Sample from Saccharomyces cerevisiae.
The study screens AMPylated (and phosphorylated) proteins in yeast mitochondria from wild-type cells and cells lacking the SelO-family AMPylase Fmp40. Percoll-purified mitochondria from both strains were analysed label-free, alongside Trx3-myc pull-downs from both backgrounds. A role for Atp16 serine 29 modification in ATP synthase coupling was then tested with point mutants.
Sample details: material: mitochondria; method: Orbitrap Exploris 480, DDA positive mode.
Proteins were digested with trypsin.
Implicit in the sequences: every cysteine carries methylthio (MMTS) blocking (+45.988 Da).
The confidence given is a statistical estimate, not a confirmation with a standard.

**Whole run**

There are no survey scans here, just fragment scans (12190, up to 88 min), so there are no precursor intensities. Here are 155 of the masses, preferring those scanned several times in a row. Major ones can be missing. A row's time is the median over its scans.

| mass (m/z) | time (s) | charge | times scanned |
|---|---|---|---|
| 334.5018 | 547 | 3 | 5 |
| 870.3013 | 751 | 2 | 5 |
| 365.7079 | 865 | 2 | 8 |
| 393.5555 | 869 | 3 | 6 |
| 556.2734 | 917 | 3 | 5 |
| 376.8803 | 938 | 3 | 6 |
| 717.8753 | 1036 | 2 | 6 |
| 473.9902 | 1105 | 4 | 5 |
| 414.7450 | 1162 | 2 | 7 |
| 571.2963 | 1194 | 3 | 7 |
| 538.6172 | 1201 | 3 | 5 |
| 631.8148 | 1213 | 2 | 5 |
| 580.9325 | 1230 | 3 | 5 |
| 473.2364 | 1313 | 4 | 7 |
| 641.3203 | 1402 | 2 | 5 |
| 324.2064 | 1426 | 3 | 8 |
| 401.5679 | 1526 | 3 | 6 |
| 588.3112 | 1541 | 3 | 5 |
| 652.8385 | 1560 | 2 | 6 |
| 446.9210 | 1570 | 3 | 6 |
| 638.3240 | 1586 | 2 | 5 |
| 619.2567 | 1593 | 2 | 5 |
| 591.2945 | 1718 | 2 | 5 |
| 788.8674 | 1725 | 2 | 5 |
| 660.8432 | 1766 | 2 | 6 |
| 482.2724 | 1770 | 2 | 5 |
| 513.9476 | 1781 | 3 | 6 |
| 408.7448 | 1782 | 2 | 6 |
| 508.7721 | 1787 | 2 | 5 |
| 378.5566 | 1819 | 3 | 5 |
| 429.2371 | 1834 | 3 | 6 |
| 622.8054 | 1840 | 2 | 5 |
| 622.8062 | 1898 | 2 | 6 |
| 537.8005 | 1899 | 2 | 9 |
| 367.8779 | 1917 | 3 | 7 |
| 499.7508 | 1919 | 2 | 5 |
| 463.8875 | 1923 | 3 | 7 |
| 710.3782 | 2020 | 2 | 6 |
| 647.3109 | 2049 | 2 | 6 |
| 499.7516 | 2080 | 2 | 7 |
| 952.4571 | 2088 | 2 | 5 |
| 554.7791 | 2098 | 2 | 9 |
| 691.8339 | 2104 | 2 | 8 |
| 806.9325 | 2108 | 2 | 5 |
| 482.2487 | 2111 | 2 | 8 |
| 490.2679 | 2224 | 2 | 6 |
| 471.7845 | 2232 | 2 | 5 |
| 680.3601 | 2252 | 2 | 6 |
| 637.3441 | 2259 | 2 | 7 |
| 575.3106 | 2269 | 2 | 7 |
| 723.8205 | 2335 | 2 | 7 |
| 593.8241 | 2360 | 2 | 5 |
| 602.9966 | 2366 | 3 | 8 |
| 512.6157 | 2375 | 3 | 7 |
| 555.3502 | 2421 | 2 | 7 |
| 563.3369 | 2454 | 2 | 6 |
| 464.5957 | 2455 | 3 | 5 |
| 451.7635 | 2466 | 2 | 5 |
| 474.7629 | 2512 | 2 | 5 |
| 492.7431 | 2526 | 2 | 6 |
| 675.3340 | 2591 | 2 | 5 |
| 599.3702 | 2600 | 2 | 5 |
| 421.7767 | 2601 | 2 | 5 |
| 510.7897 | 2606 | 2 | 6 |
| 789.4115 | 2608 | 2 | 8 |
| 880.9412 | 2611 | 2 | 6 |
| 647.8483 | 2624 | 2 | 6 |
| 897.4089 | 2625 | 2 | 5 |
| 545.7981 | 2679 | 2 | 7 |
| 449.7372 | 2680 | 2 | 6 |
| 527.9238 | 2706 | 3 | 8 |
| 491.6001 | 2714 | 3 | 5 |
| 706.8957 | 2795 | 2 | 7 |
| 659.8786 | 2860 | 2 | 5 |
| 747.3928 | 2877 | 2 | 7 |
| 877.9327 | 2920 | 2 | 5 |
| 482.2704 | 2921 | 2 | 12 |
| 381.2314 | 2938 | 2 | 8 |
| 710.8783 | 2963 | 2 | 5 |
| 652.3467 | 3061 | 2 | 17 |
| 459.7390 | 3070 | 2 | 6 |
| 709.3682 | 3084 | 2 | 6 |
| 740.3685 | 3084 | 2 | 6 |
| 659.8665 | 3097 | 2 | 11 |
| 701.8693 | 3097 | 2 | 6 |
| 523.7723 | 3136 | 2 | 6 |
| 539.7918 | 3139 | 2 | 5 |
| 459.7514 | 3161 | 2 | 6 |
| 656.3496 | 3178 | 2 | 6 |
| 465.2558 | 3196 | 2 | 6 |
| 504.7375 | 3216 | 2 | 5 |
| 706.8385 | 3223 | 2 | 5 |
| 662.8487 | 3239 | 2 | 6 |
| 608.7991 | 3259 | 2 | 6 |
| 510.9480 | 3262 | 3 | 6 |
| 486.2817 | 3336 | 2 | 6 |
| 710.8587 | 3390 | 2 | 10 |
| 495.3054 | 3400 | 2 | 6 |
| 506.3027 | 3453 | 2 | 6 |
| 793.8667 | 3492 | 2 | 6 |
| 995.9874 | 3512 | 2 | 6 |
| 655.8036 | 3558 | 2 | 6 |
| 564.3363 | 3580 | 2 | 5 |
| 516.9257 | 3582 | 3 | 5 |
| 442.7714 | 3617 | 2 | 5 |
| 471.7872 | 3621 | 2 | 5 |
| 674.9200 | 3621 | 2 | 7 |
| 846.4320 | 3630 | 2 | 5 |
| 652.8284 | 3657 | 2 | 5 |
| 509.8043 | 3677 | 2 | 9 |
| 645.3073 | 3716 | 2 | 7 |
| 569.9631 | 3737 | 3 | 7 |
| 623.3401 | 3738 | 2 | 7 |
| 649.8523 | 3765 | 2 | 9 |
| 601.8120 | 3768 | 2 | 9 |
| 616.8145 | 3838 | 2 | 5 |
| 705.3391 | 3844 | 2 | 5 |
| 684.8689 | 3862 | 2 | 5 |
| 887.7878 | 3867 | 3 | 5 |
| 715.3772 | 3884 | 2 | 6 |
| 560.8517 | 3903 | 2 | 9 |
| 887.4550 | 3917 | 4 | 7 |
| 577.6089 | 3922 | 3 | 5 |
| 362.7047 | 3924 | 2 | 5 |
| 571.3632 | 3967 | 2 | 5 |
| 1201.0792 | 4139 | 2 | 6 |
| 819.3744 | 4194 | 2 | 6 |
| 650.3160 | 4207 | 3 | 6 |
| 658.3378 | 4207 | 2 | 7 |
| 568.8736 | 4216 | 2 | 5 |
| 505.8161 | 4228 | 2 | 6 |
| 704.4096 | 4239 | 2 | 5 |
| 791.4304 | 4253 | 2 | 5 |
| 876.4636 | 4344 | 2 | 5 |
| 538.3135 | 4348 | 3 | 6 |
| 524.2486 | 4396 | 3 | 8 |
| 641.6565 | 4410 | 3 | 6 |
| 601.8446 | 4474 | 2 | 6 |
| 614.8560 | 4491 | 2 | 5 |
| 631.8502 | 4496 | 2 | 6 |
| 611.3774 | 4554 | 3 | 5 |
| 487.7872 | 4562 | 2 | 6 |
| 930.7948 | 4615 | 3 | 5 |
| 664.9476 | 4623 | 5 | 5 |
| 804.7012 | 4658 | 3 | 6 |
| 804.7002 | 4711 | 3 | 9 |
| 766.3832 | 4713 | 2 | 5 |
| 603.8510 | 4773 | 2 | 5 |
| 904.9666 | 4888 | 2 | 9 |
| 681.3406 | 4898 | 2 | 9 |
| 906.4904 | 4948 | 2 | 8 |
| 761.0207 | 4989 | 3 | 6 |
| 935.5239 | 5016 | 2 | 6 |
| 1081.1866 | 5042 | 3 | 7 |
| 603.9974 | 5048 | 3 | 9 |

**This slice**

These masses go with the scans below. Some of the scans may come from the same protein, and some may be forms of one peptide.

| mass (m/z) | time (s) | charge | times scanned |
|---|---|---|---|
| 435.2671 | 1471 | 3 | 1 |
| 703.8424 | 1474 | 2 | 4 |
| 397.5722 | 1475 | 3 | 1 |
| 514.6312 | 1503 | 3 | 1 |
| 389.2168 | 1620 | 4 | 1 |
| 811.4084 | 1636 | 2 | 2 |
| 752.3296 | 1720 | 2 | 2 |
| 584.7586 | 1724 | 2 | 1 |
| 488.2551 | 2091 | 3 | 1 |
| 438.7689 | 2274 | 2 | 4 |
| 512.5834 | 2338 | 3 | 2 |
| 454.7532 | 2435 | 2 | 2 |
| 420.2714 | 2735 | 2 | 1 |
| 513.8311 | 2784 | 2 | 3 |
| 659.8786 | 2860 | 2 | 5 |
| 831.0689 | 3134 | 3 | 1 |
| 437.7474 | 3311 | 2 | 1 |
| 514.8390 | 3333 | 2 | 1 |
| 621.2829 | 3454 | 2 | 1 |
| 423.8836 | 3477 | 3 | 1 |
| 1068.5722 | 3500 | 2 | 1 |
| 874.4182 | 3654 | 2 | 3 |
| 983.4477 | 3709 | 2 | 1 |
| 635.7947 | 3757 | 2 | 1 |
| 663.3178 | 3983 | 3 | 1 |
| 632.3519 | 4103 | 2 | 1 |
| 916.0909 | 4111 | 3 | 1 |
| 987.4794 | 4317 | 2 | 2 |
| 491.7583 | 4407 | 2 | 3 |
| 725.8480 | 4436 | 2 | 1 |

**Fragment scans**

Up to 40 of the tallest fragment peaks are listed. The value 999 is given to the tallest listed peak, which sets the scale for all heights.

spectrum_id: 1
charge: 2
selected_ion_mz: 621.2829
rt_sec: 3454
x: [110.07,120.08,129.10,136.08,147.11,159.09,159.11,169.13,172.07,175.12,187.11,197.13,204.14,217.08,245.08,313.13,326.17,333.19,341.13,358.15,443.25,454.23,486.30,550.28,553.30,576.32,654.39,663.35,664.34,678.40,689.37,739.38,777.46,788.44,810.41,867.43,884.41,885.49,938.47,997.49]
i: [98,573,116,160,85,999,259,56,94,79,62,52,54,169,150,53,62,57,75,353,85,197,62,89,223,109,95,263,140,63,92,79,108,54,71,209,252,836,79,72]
Sequences that fit: {"DELGYNPFMR": "90%"}
Source protein: Hydroxyacylglutathione hydrolase, mitochondrial (GLO4, Q12320)
Peak labels:
imm F: 120.08
imm Y: 136.08
y(1)+: 175.12
a(2)+: 217.08
b(2)+: 245.08
y(4)+: 550.28
y(7)+: 884.41
y(8)+: 997.49
Likely also present: IGAIHSVVFAGFSSNSLR, charge 3, m/z 621.33; its peaks: y(5)+ 576.32, y(6)+ 663.35, b(7)+ 678.40, b(8)+ 777.46, y(7)+ 810.41, y(8)+ 867.43, y(9)+ 938.47

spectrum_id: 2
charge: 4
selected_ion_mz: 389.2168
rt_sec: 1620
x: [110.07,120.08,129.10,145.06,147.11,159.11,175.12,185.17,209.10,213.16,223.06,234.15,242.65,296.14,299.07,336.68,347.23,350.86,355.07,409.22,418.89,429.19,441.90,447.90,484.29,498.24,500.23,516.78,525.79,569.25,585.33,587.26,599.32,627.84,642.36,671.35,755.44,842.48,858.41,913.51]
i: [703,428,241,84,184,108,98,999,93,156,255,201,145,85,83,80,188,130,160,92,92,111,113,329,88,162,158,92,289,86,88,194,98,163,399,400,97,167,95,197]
Sequences that fit: {"LVSGFHASIGTHLSK": "99%"}
Source protein: Endoplasmic oxidoreductin-1 (ERO1, Q03103)
Peak labels:
imm H: 110.07
imm F: 120.08
y(1)-H2O+: 129.10
SG internal: 145.06
y(1)+: 147.11
a(2)+: 185.17
HA internal: 209.10
b(2)+: 213.16
y(2)+: 234.15
y(4)++: 242.65
HAS internal: 296.14
y(3)+: 347.23
y(10)+++: 350.86
HASI internal: 409.22
y(12)+++: 418.89
SGFH internal: 429.19
y(13)+++: 447.90
y(4)+: 484.29
y(10)-H2O++: 516.78
y(10)++: 525.79
y(5)+: 585.33
y(11)++: 599.32
y(12)++: 627.84
y(6)+: 642.36
y(13)++: 671.35
y(7)+: 755.44
y(8)+: 842.48
y(9)+: 913.51

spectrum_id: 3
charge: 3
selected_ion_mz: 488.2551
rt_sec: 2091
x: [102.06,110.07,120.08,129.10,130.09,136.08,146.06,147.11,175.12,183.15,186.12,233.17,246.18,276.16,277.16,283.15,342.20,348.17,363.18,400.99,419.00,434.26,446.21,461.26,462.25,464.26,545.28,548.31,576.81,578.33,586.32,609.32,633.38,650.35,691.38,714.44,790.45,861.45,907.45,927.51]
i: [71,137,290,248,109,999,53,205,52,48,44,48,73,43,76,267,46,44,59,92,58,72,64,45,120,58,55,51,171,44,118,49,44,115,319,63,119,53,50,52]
Sequences that fit: {"YFGPAHVPNYAVK": "99%"}
Source protein: Dehydrodolichyl diphosphate synthase complex subunit NUS1 (NUS1, Q12063)
Peak labels:
imm H: 110.07
imm F: 120.08
y(1)-H2O+: 129.10
y(1)-NH3+: 130.09
imm Y: 136.08
y(1)+: 147.11
y(2)+: 246.18
a(2)+: 283.15
GPAH internal: 363.18
PNYA internal: 446.21
y(8)++: 464.26
y(10)++: 548.31
y(11)++: 576.81
y(12)++: 650.35
y(6)+: 691.38
y(7)+: 790.45
y(8)+: 927.51

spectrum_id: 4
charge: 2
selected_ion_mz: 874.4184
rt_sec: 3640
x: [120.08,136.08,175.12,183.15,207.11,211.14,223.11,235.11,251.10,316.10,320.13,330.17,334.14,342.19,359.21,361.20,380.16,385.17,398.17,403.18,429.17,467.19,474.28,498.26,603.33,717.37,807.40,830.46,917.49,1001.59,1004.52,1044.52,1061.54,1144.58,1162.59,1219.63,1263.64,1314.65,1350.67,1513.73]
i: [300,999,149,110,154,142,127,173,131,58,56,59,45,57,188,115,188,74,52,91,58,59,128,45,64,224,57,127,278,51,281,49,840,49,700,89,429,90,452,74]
Sequences that fit: no confident match

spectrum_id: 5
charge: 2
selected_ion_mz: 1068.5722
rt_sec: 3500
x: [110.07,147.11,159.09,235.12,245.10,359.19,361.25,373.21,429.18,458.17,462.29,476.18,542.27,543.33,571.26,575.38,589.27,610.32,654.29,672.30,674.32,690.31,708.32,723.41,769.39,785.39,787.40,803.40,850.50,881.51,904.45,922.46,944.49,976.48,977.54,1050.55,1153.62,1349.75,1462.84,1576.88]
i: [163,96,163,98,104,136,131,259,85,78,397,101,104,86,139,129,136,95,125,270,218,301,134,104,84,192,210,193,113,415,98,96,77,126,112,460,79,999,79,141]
Sequences that fit: {"M(+15.99)PTTINIPVNSAPGALGLPEK": "90%"}
Source protein: Thiosulfate sulfurtransferase RDL2, mitochondrial (RDL2, Q08742)
Peak labels:
y(1)+: 147.11
b(2)+: 245.10
y(3)+: 373.21
b(4)-H2O+: 429.18
b(5)-H2O+: 542.27
b(6)-CH4SO+: 610.32
b(6)+: 674.32
y(15)-NH3++: 723.41
b(7)-H2O+: 769.39
b(7)+: 787.40
y(9)+: 881.51
y(12)+: 1153.62
y(14)+: 1349.75
y(15)+: 1462.84
y(16)+: 1576.88

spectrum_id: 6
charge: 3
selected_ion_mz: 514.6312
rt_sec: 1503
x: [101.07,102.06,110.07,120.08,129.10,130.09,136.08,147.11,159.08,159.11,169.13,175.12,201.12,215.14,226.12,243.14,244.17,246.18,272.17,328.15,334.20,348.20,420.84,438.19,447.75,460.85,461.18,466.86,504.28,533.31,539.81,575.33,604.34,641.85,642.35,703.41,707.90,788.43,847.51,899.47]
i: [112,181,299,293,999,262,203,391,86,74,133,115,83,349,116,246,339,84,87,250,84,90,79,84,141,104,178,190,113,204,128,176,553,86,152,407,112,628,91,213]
Sequences that fit: {"KIQTSHAQIAAFVK": "99%"}
Source protein: Peroxisomal membrane protein PMP27 (PEX11, Q12462)
Peak labels:
imm Q: 101.07
imm H: 110.07
imm F: 120.08
y(1)-H2O+: 129.10
y(1)-NH3+: 130.09
y(1)+: 147.11
y(2)+: 246.18
b(6)++: 348.20
b(8)++: 447.75
b(9)++: 504.28
b(10)++: 539.81
b(11)++: 575.33
y(12)-H2O++: 641.85
y(12)-NH3++: 642.35
y(8)+: 847.51

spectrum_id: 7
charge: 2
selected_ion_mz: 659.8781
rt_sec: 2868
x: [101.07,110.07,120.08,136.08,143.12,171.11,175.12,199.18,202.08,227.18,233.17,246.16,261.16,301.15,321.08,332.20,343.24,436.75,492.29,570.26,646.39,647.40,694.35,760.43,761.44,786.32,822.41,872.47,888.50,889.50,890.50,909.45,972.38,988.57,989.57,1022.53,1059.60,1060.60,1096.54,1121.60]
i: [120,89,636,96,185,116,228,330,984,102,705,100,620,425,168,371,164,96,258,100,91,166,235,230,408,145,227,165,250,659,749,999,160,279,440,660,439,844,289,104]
Sequences that fit: {"FLAVQNSSLLAR": "99%"}
Source protein: Peroxisomal membrane protein PMP27 (PEX11, Q12462)
Peak labels:
imm Q: 101.07
imm F: 120.08
y(1)+: 175.12
a(2)+: 233.17
y(2)+: 246.16
b(2)+: 261.16
b(3)+: 332.20
y(6)+: 646.39
y(7)+: 760.43
y(8)+: 888.50

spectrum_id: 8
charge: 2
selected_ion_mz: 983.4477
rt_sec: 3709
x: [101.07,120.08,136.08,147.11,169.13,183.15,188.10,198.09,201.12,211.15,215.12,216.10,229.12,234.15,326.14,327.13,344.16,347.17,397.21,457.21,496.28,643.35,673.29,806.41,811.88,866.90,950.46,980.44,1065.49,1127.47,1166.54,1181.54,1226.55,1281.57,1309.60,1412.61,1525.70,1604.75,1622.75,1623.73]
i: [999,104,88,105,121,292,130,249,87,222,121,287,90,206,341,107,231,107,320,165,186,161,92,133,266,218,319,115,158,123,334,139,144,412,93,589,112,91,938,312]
Sequences that fit: {"DLIDEAQSNGWQYVGDR": "90%"}
Source protein: Repressible alkaline phosphatase (PHO8, P11491)
Peak labels:
imm Q: 101.07
imm Y: 136.08
a(2)+: 201.12
b(2)+: 229.12
y(3)+: 347.17
y(10)+: 1181.54
y(11)+: 1309.60

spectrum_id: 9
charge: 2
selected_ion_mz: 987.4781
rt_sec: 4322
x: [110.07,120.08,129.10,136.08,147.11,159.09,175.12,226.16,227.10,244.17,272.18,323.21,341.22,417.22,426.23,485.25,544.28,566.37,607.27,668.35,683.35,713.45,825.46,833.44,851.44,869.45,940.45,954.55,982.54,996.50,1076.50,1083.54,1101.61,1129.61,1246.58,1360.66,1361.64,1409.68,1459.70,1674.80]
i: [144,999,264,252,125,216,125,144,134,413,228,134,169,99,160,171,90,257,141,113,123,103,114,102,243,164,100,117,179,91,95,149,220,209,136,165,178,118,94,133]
Sequences that fit: {"WLTGGVNYSYLLSTEDR": "90%"}
Source protein: Hydroxyacylglutathione hydrolase, mitochondrial (GLO4, Q12320)
Peak labels:
imm Y: 136.08
imm W: 159.09
y(1)+: 175.12
a(2)+: 272.18
y(5)+: 607.27
y(7)+: 833.44
y(8)+: 996.50
y(9)+: 1083.54
y(10)+: 1246.58
y(11)+: 1360.66
y(12)+: 1459.70
y(15)+: 1674.80

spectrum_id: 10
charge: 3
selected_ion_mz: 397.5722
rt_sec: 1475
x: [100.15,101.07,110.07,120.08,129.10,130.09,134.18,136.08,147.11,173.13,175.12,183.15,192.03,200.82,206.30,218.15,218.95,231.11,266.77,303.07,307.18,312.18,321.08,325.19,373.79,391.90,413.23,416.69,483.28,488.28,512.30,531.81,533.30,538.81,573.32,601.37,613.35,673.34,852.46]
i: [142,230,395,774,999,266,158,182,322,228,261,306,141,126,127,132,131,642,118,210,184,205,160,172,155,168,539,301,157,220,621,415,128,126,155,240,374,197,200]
Sequences that fit: {"KPLNHLQAAAK": "99%"}
Source protein: Peroxisomal membrane protein PMP27 (PEX11, Q12462)
Peak labels:
imm Q: 101.07
imm H: 110.07
y(1)-H2O+: 129.10
y(1)-NH3+: 130.09
y(1)+: 147.11
y(2)+: 218.15
PLN internal: 325.19
precursor-NH3+++: 391.90
y(9)++: 483.28
y(5)+: 488.28
y(10)++: 531.81
b(5)-NH3+: 573.32
y(6)+: 601.37
y(8)+: 852.46

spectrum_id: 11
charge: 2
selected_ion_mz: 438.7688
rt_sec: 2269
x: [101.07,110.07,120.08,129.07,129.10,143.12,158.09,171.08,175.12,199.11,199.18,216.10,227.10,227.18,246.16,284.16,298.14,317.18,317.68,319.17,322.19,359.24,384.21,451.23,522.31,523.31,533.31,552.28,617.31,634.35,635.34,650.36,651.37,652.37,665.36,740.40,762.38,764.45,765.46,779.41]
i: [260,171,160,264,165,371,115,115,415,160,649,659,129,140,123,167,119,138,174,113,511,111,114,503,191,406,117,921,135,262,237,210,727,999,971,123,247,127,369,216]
Sequences that fit: {"LLQYLAR": "99%"}
Source protein: Peroxisomal membrane protein PMP27 (PEX11, Q12462)
Peak labels:
imm Q: 101.07
y(1)-NH3+: 158.09
y(1)+: 175.12
a(2)+: 199.18
b(2)+: 227.18
y(2)+: 246.16
y(3)+: 359.24
y(4)+: 522.31
y(5)+: 650.36

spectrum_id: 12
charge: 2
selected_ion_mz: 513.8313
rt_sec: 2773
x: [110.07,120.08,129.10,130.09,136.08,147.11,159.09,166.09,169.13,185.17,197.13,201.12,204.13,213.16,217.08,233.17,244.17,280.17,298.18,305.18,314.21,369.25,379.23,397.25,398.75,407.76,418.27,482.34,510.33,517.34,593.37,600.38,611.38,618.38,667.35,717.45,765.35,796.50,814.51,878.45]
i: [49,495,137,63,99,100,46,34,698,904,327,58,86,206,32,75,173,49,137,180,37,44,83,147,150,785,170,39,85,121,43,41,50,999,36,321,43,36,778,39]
Sequences that fit: {"VIPVTVLTGK": "99%"}
Source protein: Peroxisomal membrane protein PMP27 (PEX11, Q12462)
Peak labels:
y(1)-H2O+: 129.10
y(1)-NH3+: 130.09
y(1)+: 147.11
PV-CO internal: 169.13
a(2)+: 185.17
PV internal: 197.13
VT internal: 201.12
y(2)+: 204.13
b(2)+: 213.16
PVT-H2O internal: 280.17
PVT internal: 298.18
y(3)+: 305.18
TVL internal: 314.21
PVTV internal: 397.25
y(8)-H2O++: 398.75
y(8)++: 407.76
y(4)+: 418.27
a(5)+: 482.34
b(5)+: 510.33
y(5)+: 517.34
y(6)-H2O+: 600.38
PVTVLT internal: 611.38
y(6)+: 618.38
y(7)+: 717.45
y(8)-H2O+: 796.50
y(8)+: 814.51

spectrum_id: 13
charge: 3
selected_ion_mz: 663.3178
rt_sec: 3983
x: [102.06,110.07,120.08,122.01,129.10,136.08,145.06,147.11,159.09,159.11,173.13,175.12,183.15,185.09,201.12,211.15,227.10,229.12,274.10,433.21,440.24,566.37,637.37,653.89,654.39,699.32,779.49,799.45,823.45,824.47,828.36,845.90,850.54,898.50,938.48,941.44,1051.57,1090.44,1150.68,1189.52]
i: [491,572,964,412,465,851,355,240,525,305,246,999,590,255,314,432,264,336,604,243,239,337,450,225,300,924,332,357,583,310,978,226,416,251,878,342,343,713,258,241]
Sequences that fit: {"LPSPLYQVCLEGSDQHR": "99%"}
Source protein: Isoleucine--tRNA ligase, mitochondrial (ISM1, P48526)
Peak labels:
imm E: 102.06
imm H: 110.07
imm Y: 136.08
GS internal: 145.06
y(1)+: 175.12
a(2)+: 183.15
PS internal: 185.09
b(2)+: 211.15
EGS internal: 274.10
y(3)+: 440.24
y(6)+: 699.32
b(7)+: 799.45
y(7)+: 828.36
y(14)++: 845.90
b(8)+: 898.50
y(8)+: 941.44
y(9)+: 1090.44
y(10)+: 1189.52

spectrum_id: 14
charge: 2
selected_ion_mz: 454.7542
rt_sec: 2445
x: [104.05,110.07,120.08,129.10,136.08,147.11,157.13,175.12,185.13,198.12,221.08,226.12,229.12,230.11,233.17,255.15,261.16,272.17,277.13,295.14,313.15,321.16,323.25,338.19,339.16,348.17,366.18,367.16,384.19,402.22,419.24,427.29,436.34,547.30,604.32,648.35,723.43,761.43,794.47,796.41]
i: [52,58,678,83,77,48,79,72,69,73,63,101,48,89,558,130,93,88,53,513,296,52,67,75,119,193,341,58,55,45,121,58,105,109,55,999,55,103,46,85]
Sequences that fit: {"FITQFPR": "99%"}
Source protein: tRNA pseudouridine(31) synthase (PUS6, P53294)
Peak labels:
imm F: 120.08
y(1)+: 175.12
TQ internal: 230.11
a(2)+: 233.17
y(2)-NH3+: 255.15
b(2)+: 261.16
y(2)+: 272.17
y(3)-NH3+: 402.22
y(3)+: 419.24
y(4)+: 547.30
y(5)+: 648.35
y(6)+: 761.43

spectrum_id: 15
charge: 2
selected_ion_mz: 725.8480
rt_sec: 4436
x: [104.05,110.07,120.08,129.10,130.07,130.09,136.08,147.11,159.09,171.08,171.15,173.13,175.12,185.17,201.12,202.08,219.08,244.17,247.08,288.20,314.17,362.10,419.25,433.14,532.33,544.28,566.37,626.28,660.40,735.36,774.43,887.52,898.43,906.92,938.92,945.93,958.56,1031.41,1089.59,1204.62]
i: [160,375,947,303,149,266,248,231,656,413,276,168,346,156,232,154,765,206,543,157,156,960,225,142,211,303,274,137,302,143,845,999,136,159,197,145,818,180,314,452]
Sequences that fit: {"DMDMALNQIMLR": "99%"}
Source protein: Hydroxyacylglutathione hydrolase, mitochondrial (GLO4, Q12320)
Peak labels:
imm M: 104.05
y(1)+: 175.12
a(2)+: 219.08
b(2)+: 247.08
y(2)+: 288.20
b(3)+: 362.10
y(3)+: 419.25
y(4)+: 532.33
y(5)+: 660.40
y(6)+: 774.43
y(7)+: 887.52
y(8)+: 958.56
y(9)+: 1089.59
y(10)+: 1204.62

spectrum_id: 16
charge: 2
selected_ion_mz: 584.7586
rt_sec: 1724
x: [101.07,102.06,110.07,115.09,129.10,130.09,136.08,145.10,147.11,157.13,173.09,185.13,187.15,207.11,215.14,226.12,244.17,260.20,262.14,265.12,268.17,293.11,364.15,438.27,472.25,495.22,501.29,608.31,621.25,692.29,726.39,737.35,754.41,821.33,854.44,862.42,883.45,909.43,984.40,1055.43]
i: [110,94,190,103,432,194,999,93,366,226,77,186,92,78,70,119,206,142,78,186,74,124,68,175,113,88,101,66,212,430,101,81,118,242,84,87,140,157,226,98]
Sequences that fit: {"LAYEACGGNPK": "99%"}
Source protein: Calcium channel YVC1 (YVC1, Q12324)
Peak labels:
imm E: 102.06
y(1)-H2O+: 129.10
y(1)-NH3+: 130.09
imm Y: 136.08
y(1)+: 147.11
a(2)+: 157.13
b(2)+: 185.13
y(2)+: 244.17
YE-CO internal: 265.12
YE internal: 293.11
AYE internal: 364.15
y(5)+: 472.25
y(6)+: 621.25
y(7)+: 692.29
y(8)+: 821.33
y(9)+: 984.40
y(10)+: 1055.43

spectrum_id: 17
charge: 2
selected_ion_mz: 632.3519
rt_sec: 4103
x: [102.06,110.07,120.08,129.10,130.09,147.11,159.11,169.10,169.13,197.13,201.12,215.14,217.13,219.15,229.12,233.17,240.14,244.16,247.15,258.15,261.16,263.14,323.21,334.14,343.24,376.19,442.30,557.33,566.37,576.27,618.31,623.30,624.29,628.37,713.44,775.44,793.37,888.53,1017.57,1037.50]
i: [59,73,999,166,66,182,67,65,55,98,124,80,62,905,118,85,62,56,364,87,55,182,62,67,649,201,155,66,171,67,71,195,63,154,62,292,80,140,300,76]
Sequences that fit: {"FVELFADVPVK": "99%"}
Source protein: Large ribosomal subunit protein bL28m (MRPL24, P36525)
Peak labels:
imm E: 102.06
imm F: 120.08
y(1)-H2O+: 129.10
y(1)-NH3+: 130.09
y(1)+: 147.11
VP-CO internal: 169.13
VP internal: 197.13
VE-CO internal: 201.12
a(2)+: 219.15
VE internal: 229.12
LF-CO internal: 233.17
b(2)+: 247.15
LF internal: 261.16
y(3)+: 343.24
b(3)+: 376.19
y(4)+: 442.30
y(5)+: 557.33
y(6)+: 628.37
y(7)+: 775.44
y(8)+: 888.53
y(9)+: 1017.57

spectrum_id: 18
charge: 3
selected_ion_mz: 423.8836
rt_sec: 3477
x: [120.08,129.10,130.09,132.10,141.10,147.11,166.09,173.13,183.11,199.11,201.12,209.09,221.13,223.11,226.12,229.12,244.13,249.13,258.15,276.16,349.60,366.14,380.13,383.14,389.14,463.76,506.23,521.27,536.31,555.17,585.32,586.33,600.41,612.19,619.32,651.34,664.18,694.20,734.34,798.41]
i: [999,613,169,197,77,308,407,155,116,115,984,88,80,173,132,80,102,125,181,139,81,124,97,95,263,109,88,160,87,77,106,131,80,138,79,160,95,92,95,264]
Sequences that fit: {"DLDKFDIFEK": "99%"}
Source protein: Uncharacterized protein ANR2 (ANR2, P36090)
Peak labels:
imm F: 120.08
y(1)-H2O+: 129.10
y(1)-NH3+: 130.09
y(1)+: 147.11
a(2)+: 201.12
b(2)+: 229.12
DK internal: 244.13
y(2)-H2O+: 258.15
y(2)+: 276.16
y(7)++: 463.76
DKFD internal: 506.23
y(8)++: 521.27
y(4)+: 536.31
b(5)+: 619.32
y(5)+: 651.34
b(6)+: 734.34
y(6)+: 798.41

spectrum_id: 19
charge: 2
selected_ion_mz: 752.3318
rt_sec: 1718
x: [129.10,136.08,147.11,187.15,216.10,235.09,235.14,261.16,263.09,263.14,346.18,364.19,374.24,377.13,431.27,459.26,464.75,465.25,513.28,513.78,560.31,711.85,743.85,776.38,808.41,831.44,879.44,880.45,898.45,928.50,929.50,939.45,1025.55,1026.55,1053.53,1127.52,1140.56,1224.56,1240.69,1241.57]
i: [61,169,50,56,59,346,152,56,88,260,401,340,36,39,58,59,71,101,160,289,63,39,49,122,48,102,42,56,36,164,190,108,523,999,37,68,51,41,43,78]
Sequences that fit: {"CINTSYSEGELNK": "90%"}
Source protein: Mitochondrial import inner membrane translocase subunit TIM10 (TIM10, P87108)
Peak labels:
y(1)-H2O+: 129.10
imm Y: 136.08
y(1)+: 147.11
a(2)+: 235.09
y(2)+: 261.16
b(2)+: 263.09
y(3)+: 374.24
b(3)+: 377.13
y(5)+: 560.31
y(7)+: 776.38
y(8)+: 939.45
y(10)+: 1127.52
y(11)-NH3+: 1224.56
y(11)+: 1241.57

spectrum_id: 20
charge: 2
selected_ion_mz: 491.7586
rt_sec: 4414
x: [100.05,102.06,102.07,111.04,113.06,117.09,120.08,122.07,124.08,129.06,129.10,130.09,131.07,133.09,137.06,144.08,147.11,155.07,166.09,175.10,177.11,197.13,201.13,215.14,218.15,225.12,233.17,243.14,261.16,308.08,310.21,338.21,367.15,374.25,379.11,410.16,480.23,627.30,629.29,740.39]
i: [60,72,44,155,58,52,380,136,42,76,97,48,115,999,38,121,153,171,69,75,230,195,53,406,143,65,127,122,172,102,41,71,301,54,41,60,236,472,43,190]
Sequences that fit: {"ELIFLCAK": "99%"}
Source protein: Thiosulfate sulfurtransferase RDL2, mitochondrial (RDL2, Q08742)
Peak labels:
a(1)+: 102.06
imm F: 120.08
y(1)-H2O+: 129.10
y(1)-NH3+: 130.09
y(1)+: 147.11
y(2)-NH3+: 201.13
a(2)+: 215.14
y(2)+: 218.15
b(2)-H2O+: 225.12
IF-CO internal: 233.17
b(2)+: 243.14
IF internal: 261.16
b(3)-H2O+: 338.21
y(3)+: 367.15
LIF internal: 374.25
FLC internal: 410.16
y(4)+: 480.23
y(5)+: 627.30
y(6)+: 740.39

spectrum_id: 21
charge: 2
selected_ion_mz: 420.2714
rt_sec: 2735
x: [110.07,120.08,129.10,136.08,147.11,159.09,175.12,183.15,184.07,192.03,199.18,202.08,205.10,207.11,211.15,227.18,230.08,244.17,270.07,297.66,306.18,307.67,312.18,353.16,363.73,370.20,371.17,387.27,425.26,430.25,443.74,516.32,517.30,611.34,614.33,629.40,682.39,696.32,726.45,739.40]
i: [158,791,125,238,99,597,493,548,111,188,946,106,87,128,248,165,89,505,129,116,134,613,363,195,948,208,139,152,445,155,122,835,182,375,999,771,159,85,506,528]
Sequences that fit: {"LPIELVR": "99%"}
Source protein: Oxysterol-binding protein homolog 1 (SWH1, P35845)
Peak labels:
y(1)+: 175.12
a(2)+: 183.15
b(2)+: 211.15
y(6)++: 363.73
y(3)+: 387.27
y(4)+: 516.32
y(5)+: 629.40
y(6)+: 726.45

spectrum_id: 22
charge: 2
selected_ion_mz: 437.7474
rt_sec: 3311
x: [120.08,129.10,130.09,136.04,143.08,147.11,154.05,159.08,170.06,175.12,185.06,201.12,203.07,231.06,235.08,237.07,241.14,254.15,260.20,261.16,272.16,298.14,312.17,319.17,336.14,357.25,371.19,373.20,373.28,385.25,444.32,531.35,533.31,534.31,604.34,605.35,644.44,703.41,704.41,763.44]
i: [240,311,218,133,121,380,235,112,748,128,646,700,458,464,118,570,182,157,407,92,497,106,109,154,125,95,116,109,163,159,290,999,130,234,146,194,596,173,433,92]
Sequences that fit: {"DDLSALLK": "99%"}
Source protein: Endoplasmic oxidoreductin-1 (ERO1, Q03103)
Peak labels:
y(1)-H2O+: 129.10
y(1)-NH3+: 130.09
y(1)+: 147.11
a(2)+: 203.07
b(2)+: 231.06
LSA-H2O internal: 254.15
y(2)+: 260.20
LSA internal: 272.16
y(3)+: 373.28
LSAL internal: 385.25
y(4)+: 444.32
y(5)+: 531.35
y(6)+: 644.44

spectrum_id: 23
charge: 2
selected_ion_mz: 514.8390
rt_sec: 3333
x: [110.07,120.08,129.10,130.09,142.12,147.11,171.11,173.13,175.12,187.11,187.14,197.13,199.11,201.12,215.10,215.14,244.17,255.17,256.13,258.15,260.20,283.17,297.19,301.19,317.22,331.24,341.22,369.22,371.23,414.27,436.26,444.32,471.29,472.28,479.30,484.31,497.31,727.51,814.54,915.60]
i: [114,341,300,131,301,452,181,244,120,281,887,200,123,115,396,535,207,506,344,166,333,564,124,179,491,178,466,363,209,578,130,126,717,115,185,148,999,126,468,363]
Sequences that fit: {"ITSGLLILAK": "99%"}
Source protein: tRNA pseudouridine(31) synthase (PUS6, P53294)
Peak labels:
y(1)-H2O+: 129.10
y(1)-NH3+: 130.09
y(1)+: 147.11
a(2)+: 187.14
b(2)-H2O+: 197.13
y(2)-NH3+: 201.12
b(2)+: 215.14
SGL internal: 258.15
y(3)+: 331.24
SGLL internal: 371.23
y(4)+: 444.32
b(5)+: 472.28
y(7)+: 727.51
y(8)+: 814.54
y(9)+: 915.60

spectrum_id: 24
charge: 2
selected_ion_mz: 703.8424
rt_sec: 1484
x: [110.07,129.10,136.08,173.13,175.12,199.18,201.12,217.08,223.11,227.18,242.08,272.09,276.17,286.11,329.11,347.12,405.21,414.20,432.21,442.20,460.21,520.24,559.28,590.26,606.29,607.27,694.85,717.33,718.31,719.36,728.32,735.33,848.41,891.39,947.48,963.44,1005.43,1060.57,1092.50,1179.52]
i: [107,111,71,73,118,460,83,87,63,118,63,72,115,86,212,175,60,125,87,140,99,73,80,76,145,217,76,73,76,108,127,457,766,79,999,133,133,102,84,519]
Sequences that fit: {"GSDSIVIQSDETR": "99%"}
Source protein: Putative uncharacterized protein YOL114C (YOL114C, Q12322)
Peak labels:
SI-CO internal: 173.13
y(1)+: 175.12
SI internal: 201.12
b(3)-H2O+: 242.08
y(2)+: 276.17
b(4)-H2O+: 329.11
b(4)+: 347.12
y(3)+: 405.21
a(5)+: 432.21
b(5)-H2O+: 442.20
b(5)+: 460.21
y(4)+: 520.24
b(6)+: 559.28
y(5)+: 607.27
precursor-H2O++: 694.85
y(6)-H2O+: 717.33
y(6)-NH3+: 718.31
y(6)+: 735.33
y(7)+: 848.41
y(8)+: 947.48
y(9)+: 1060.57

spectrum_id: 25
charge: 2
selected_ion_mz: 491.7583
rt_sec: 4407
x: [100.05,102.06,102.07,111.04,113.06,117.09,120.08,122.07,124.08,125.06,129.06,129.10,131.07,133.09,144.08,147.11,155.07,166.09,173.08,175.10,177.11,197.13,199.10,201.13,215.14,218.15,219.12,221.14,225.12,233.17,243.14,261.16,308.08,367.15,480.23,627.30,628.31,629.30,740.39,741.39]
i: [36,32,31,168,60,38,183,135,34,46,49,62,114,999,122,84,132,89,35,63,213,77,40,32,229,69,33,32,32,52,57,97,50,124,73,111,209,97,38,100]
Same precursor as scan 20 and at about the same time. Recurring here: that scan's b(2)+, y(1)+, y(2)+, y(3)+, y(4)+, y(5)+ and y(6)+.
Sequences that fit: {"ELIFLCAK": "99%"}
Source protein: Thiosulfate sulfurtransferase RDL2, mitochondrial (RDL2, Q08742)
Peak labels:
a(1)+: 102.06
imm F: 120.08
y(1)-H2O+: 129.10
y(1)+: 147.11
y(2)-NH3+: 201.13
a(2)+: 215.14
y(2)+: 218.15
b(2)-H2O+: 225.12
b(2)+: 243.14
y(3)+: 367.15
y(4)+: 480.23
y(5)+: 627.30
y(6)+: 740.39

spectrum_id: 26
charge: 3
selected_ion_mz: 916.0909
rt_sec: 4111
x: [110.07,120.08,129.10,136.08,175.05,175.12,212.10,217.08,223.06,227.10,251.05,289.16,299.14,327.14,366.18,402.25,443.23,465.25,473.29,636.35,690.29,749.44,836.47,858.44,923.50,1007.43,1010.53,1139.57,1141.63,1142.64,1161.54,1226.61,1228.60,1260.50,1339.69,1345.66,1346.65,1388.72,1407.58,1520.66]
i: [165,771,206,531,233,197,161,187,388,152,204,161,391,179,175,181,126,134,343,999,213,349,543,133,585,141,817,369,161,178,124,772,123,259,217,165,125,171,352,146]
Sequences that fit: {"YYVDFDNHIAYPLKDDDLMGWR": "60%"}
Source protein: Autophagy-related protein 39 (ATG39, Q06159), if the peptide is right
Peak labels:
imm H: 110.07
imm F: 120.08
imm Y: 136.08
y(1)+: 175.12
a(2)+: 299.14
b(2)+: 327.14
y(8)+: 1007.43
y(11)+: 1345.66

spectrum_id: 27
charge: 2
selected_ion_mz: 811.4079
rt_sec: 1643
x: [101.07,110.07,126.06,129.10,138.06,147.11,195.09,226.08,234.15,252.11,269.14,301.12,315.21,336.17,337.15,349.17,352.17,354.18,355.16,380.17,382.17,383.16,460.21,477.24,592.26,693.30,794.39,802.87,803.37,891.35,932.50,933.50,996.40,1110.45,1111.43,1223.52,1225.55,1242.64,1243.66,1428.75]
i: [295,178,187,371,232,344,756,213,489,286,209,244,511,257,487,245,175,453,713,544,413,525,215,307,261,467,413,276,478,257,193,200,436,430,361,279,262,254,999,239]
Sequences that fit: {"GHGQPNVGTMLGSAPAK": "90%"}
Source protein: Large ribosomal subunit protein uL11m (MRPL19, P53875)
Peak labels:
imm Q: 101.07
imm H: 110.07
y(1)-H2O+: 129.10
y(1)+: 147.11
b(2)+: 195.09
b(3)+: 252.11
y(3)+: 315.21
a(4)+: 352.17
b(4)+: 380.17
y(10)+: 932.50
y(10)+ isotope: 933.50
y(13)+: 1242.64

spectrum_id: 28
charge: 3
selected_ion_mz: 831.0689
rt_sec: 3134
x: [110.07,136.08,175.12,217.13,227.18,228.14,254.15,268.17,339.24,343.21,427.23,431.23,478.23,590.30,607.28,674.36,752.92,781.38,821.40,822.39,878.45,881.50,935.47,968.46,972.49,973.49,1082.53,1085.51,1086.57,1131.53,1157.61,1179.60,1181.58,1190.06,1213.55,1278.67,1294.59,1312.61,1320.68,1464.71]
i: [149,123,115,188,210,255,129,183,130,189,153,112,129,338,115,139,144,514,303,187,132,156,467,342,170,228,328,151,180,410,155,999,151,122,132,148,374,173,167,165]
Sequences that fit: not identified

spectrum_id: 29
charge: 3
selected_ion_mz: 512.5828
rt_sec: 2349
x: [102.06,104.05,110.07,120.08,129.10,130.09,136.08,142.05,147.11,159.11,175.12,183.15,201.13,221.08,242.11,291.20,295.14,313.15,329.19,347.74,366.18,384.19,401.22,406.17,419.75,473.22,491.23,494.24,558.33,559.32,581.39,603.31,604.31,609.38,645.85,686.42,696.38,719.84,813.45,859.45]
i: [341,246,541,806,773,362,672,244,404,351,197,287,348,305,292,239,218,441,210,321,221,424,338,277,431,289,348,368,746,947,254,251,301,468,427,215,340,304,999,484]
Sequences that fit: {"VCDTLVYHPSVTR": "90%"}
Source protein: Peroxisomal membrane protein PMP27 (PEX11, Q12462)
Peak labels:
imm H: 110.07
imm Y: 136.08
y(1)+: 175.12
a(2)+: 221.08
y(5)+: 559.32
y(6)+: 696.38
y(7)+: 859.45

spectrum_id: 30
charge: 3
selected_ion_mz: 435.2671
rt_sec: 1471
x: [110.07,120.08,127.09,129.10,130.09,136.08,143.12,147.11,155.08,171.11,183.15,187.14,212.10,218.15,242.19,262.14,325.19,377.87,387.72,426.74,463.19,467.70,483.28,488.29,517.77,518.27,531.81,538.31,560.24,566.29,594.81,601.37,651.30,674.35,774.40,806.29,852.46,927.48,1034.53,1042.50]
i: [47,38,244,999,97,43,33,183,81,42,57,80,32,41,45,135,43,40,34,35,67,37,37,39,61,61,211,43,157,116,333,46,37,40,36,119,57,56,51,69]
Compared with scan 10, this peptide measures about 113.08 Da heavier. Recurring here: that scan's y(1)+, y(2)+, y(5)+, y(6)+, y(8)+, y(9)++ and y(10)++.
Sequences that fit: {"LKPLNHLQAAAK": "99%"}
Source protein: Peroxisomal membrane protein PMP27 (PEX11, Q12462)
Peak labels:
imm H: 110.07
y(1)-H2O+: 129.10
y(1)-NH3+: 130.09
y(1)+: 147.11
y(2)+: 218.15
b(2)+: 242.19
PLN internal: 325.19
y(8)++: 426.74
y(9)++: 483.28
y(5)+: 488.29
y(10)++: 531.81
y(6)+: 601.37
y(8)+: 852.46

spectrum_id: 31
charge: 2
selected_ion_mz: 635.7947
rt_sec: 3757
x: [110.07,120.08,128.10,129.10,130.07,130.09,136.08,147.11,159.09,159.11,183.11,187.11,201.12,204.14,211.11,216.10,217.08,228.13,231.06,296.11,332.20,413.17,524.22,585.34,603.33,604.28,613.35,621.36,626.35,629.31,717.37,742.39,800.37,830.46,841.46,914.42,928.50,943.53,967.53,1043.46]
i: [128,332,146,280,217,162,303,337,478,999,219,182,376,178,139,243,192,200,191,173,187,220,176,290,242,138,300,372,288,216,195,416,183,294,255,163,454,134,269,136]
Sequences that fit: {"LNENYLDICK": "99%"}
Source protein: Iron transport multicopper oxidase FET5 (FET5, P43561)
Peak labels:
y(1)-H2O+: 129.10
y(1)-NH3+: 130.09
imm Y: 136.08
y(1)+: 147.11
b(2)-NH3+: 211.11
b(2)+: 228.13
y(2)+: 296.11
y(4)+: 524.22
y(6)+: 800.37
y(7)+: 914.42
y(8)+: 1043.46

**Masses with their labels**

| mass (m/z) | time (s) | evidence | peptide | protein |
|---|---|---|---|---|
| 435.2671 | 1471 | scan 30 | LKPLNHLQAAAK | PEX11 |
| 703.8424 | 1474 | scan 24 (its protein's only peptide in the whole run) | GSDSIVIQSDETR | YOL114C (rests on one peptide) |
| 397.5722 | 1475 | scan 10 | KPLNHLQAAAK | PEX11 |
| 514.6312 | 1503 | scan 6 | KIQTSHAQIAAFVK | PEX11 |
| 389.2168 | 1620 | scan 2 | LVSGFHASIGTHLSK | ERO1 |
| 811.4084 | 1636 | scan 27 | GHGQPNVGTMLGSAPAK | MRPL19 |
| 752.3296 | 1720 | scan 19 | CINTSYSEGELNK | TIM10 |
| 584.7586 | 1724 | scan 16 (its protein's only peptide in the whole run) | LAYEACGGNPK | YVC1 (rests on one peptide) |
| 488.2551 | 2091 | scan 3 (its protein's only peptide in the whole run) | YFGPAHVPNYAVK | NUS1 (rests on one peptide) |
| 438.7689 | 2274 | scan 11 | LLQYLAR | PEX11 |
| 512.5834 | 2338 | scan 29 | VCDTLVYHPSVTR | PEX11 |
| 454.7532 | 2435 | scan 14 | FITQFPR | PUS6 |
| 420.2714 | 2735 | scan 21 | LPIELVR | SWH1 |
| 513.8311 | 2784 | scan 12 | VIPVTVLTGK | PEX11 |
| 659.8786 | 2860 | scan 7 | FLAVQNSSLLAR | PEX11 |
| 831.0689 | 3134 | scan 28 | unknown | - |
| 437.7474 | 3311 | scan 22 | DDLSALLK | ERO1 |
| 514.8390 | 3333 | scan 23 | ITSGLLILAK | PUS6 |
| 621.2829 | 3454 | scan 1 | DELGYNPFMR | GLO4 |
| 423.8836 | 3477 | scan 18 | DLDKFDIFEK | ANR2 |
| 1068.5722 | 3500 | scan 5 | M(+15.99)PTTINIPVNSAPGALGLPEK | RDL2 |
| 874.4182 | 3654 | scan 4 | unknown | - |
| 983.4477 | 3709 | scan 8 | DLIDEAQSNGWQYVGDR | PHO8 |
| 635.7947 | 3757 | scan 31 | LNENYLDICK | FET5 |
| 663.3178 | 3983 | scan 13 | LPSPLYQVCLEGSDQHR | ISM1 |
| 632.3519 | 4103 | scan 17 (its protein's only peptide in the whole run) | FVELFADVPVK | MRPL24 (rests on one peptide) |
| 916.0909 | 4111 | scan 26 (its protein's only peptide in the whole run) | YYVDFDNHIAYPLKDDDLMGWR (uncertain) | ATG39, if the peptide is right (rests on one peptide) |
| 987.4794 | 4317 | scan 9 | WLTGGVNYSYLLSTEDR | GLO4 |
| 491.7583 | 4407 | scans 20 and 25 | ELIFLCAK | RDL2 |
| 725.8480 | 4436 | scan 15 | DMDMALNQIMLR | GLO4 |

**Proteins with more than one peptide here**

- Scans 1, 9 and 15: 3 peptides of Hydroxyacylglutathione hydrolase, mitochondrial (GLO4, Q12320). These scans cover residues 20-36, 171-182 and 243-252 of its 285 residues.
- Scans 2 and 22: 2 peptides of Endoplasmic oxidoreductin-1 (ERO1, Q03103). These scans cover residues 68-75 and 226-240 of its 563 residues.
- Scans 5, 20 and 25: 2 peptides of Thiosulfate sulfurtransferase RDL2, mitochondrial (RDL2, Q08742). These scans cover residues 65-85 and 101-108 of its 149 residues.
- Scans 6, 7, 10, 11, 12, 29 and 30: 7 peptides of Peroxisomal membrane protein PMP27 (PEX11, Q12462). These scans cover residues 2-14, 31-49, 65-76, 116-125 and 149-162 of its 236 residues.
- Scans 14 and 23: 2 peptides of tRNA pseudouridine(31) synthase (PUS6, P53294). These scans cover residues 170-179 and 317-323 of its 404 residues.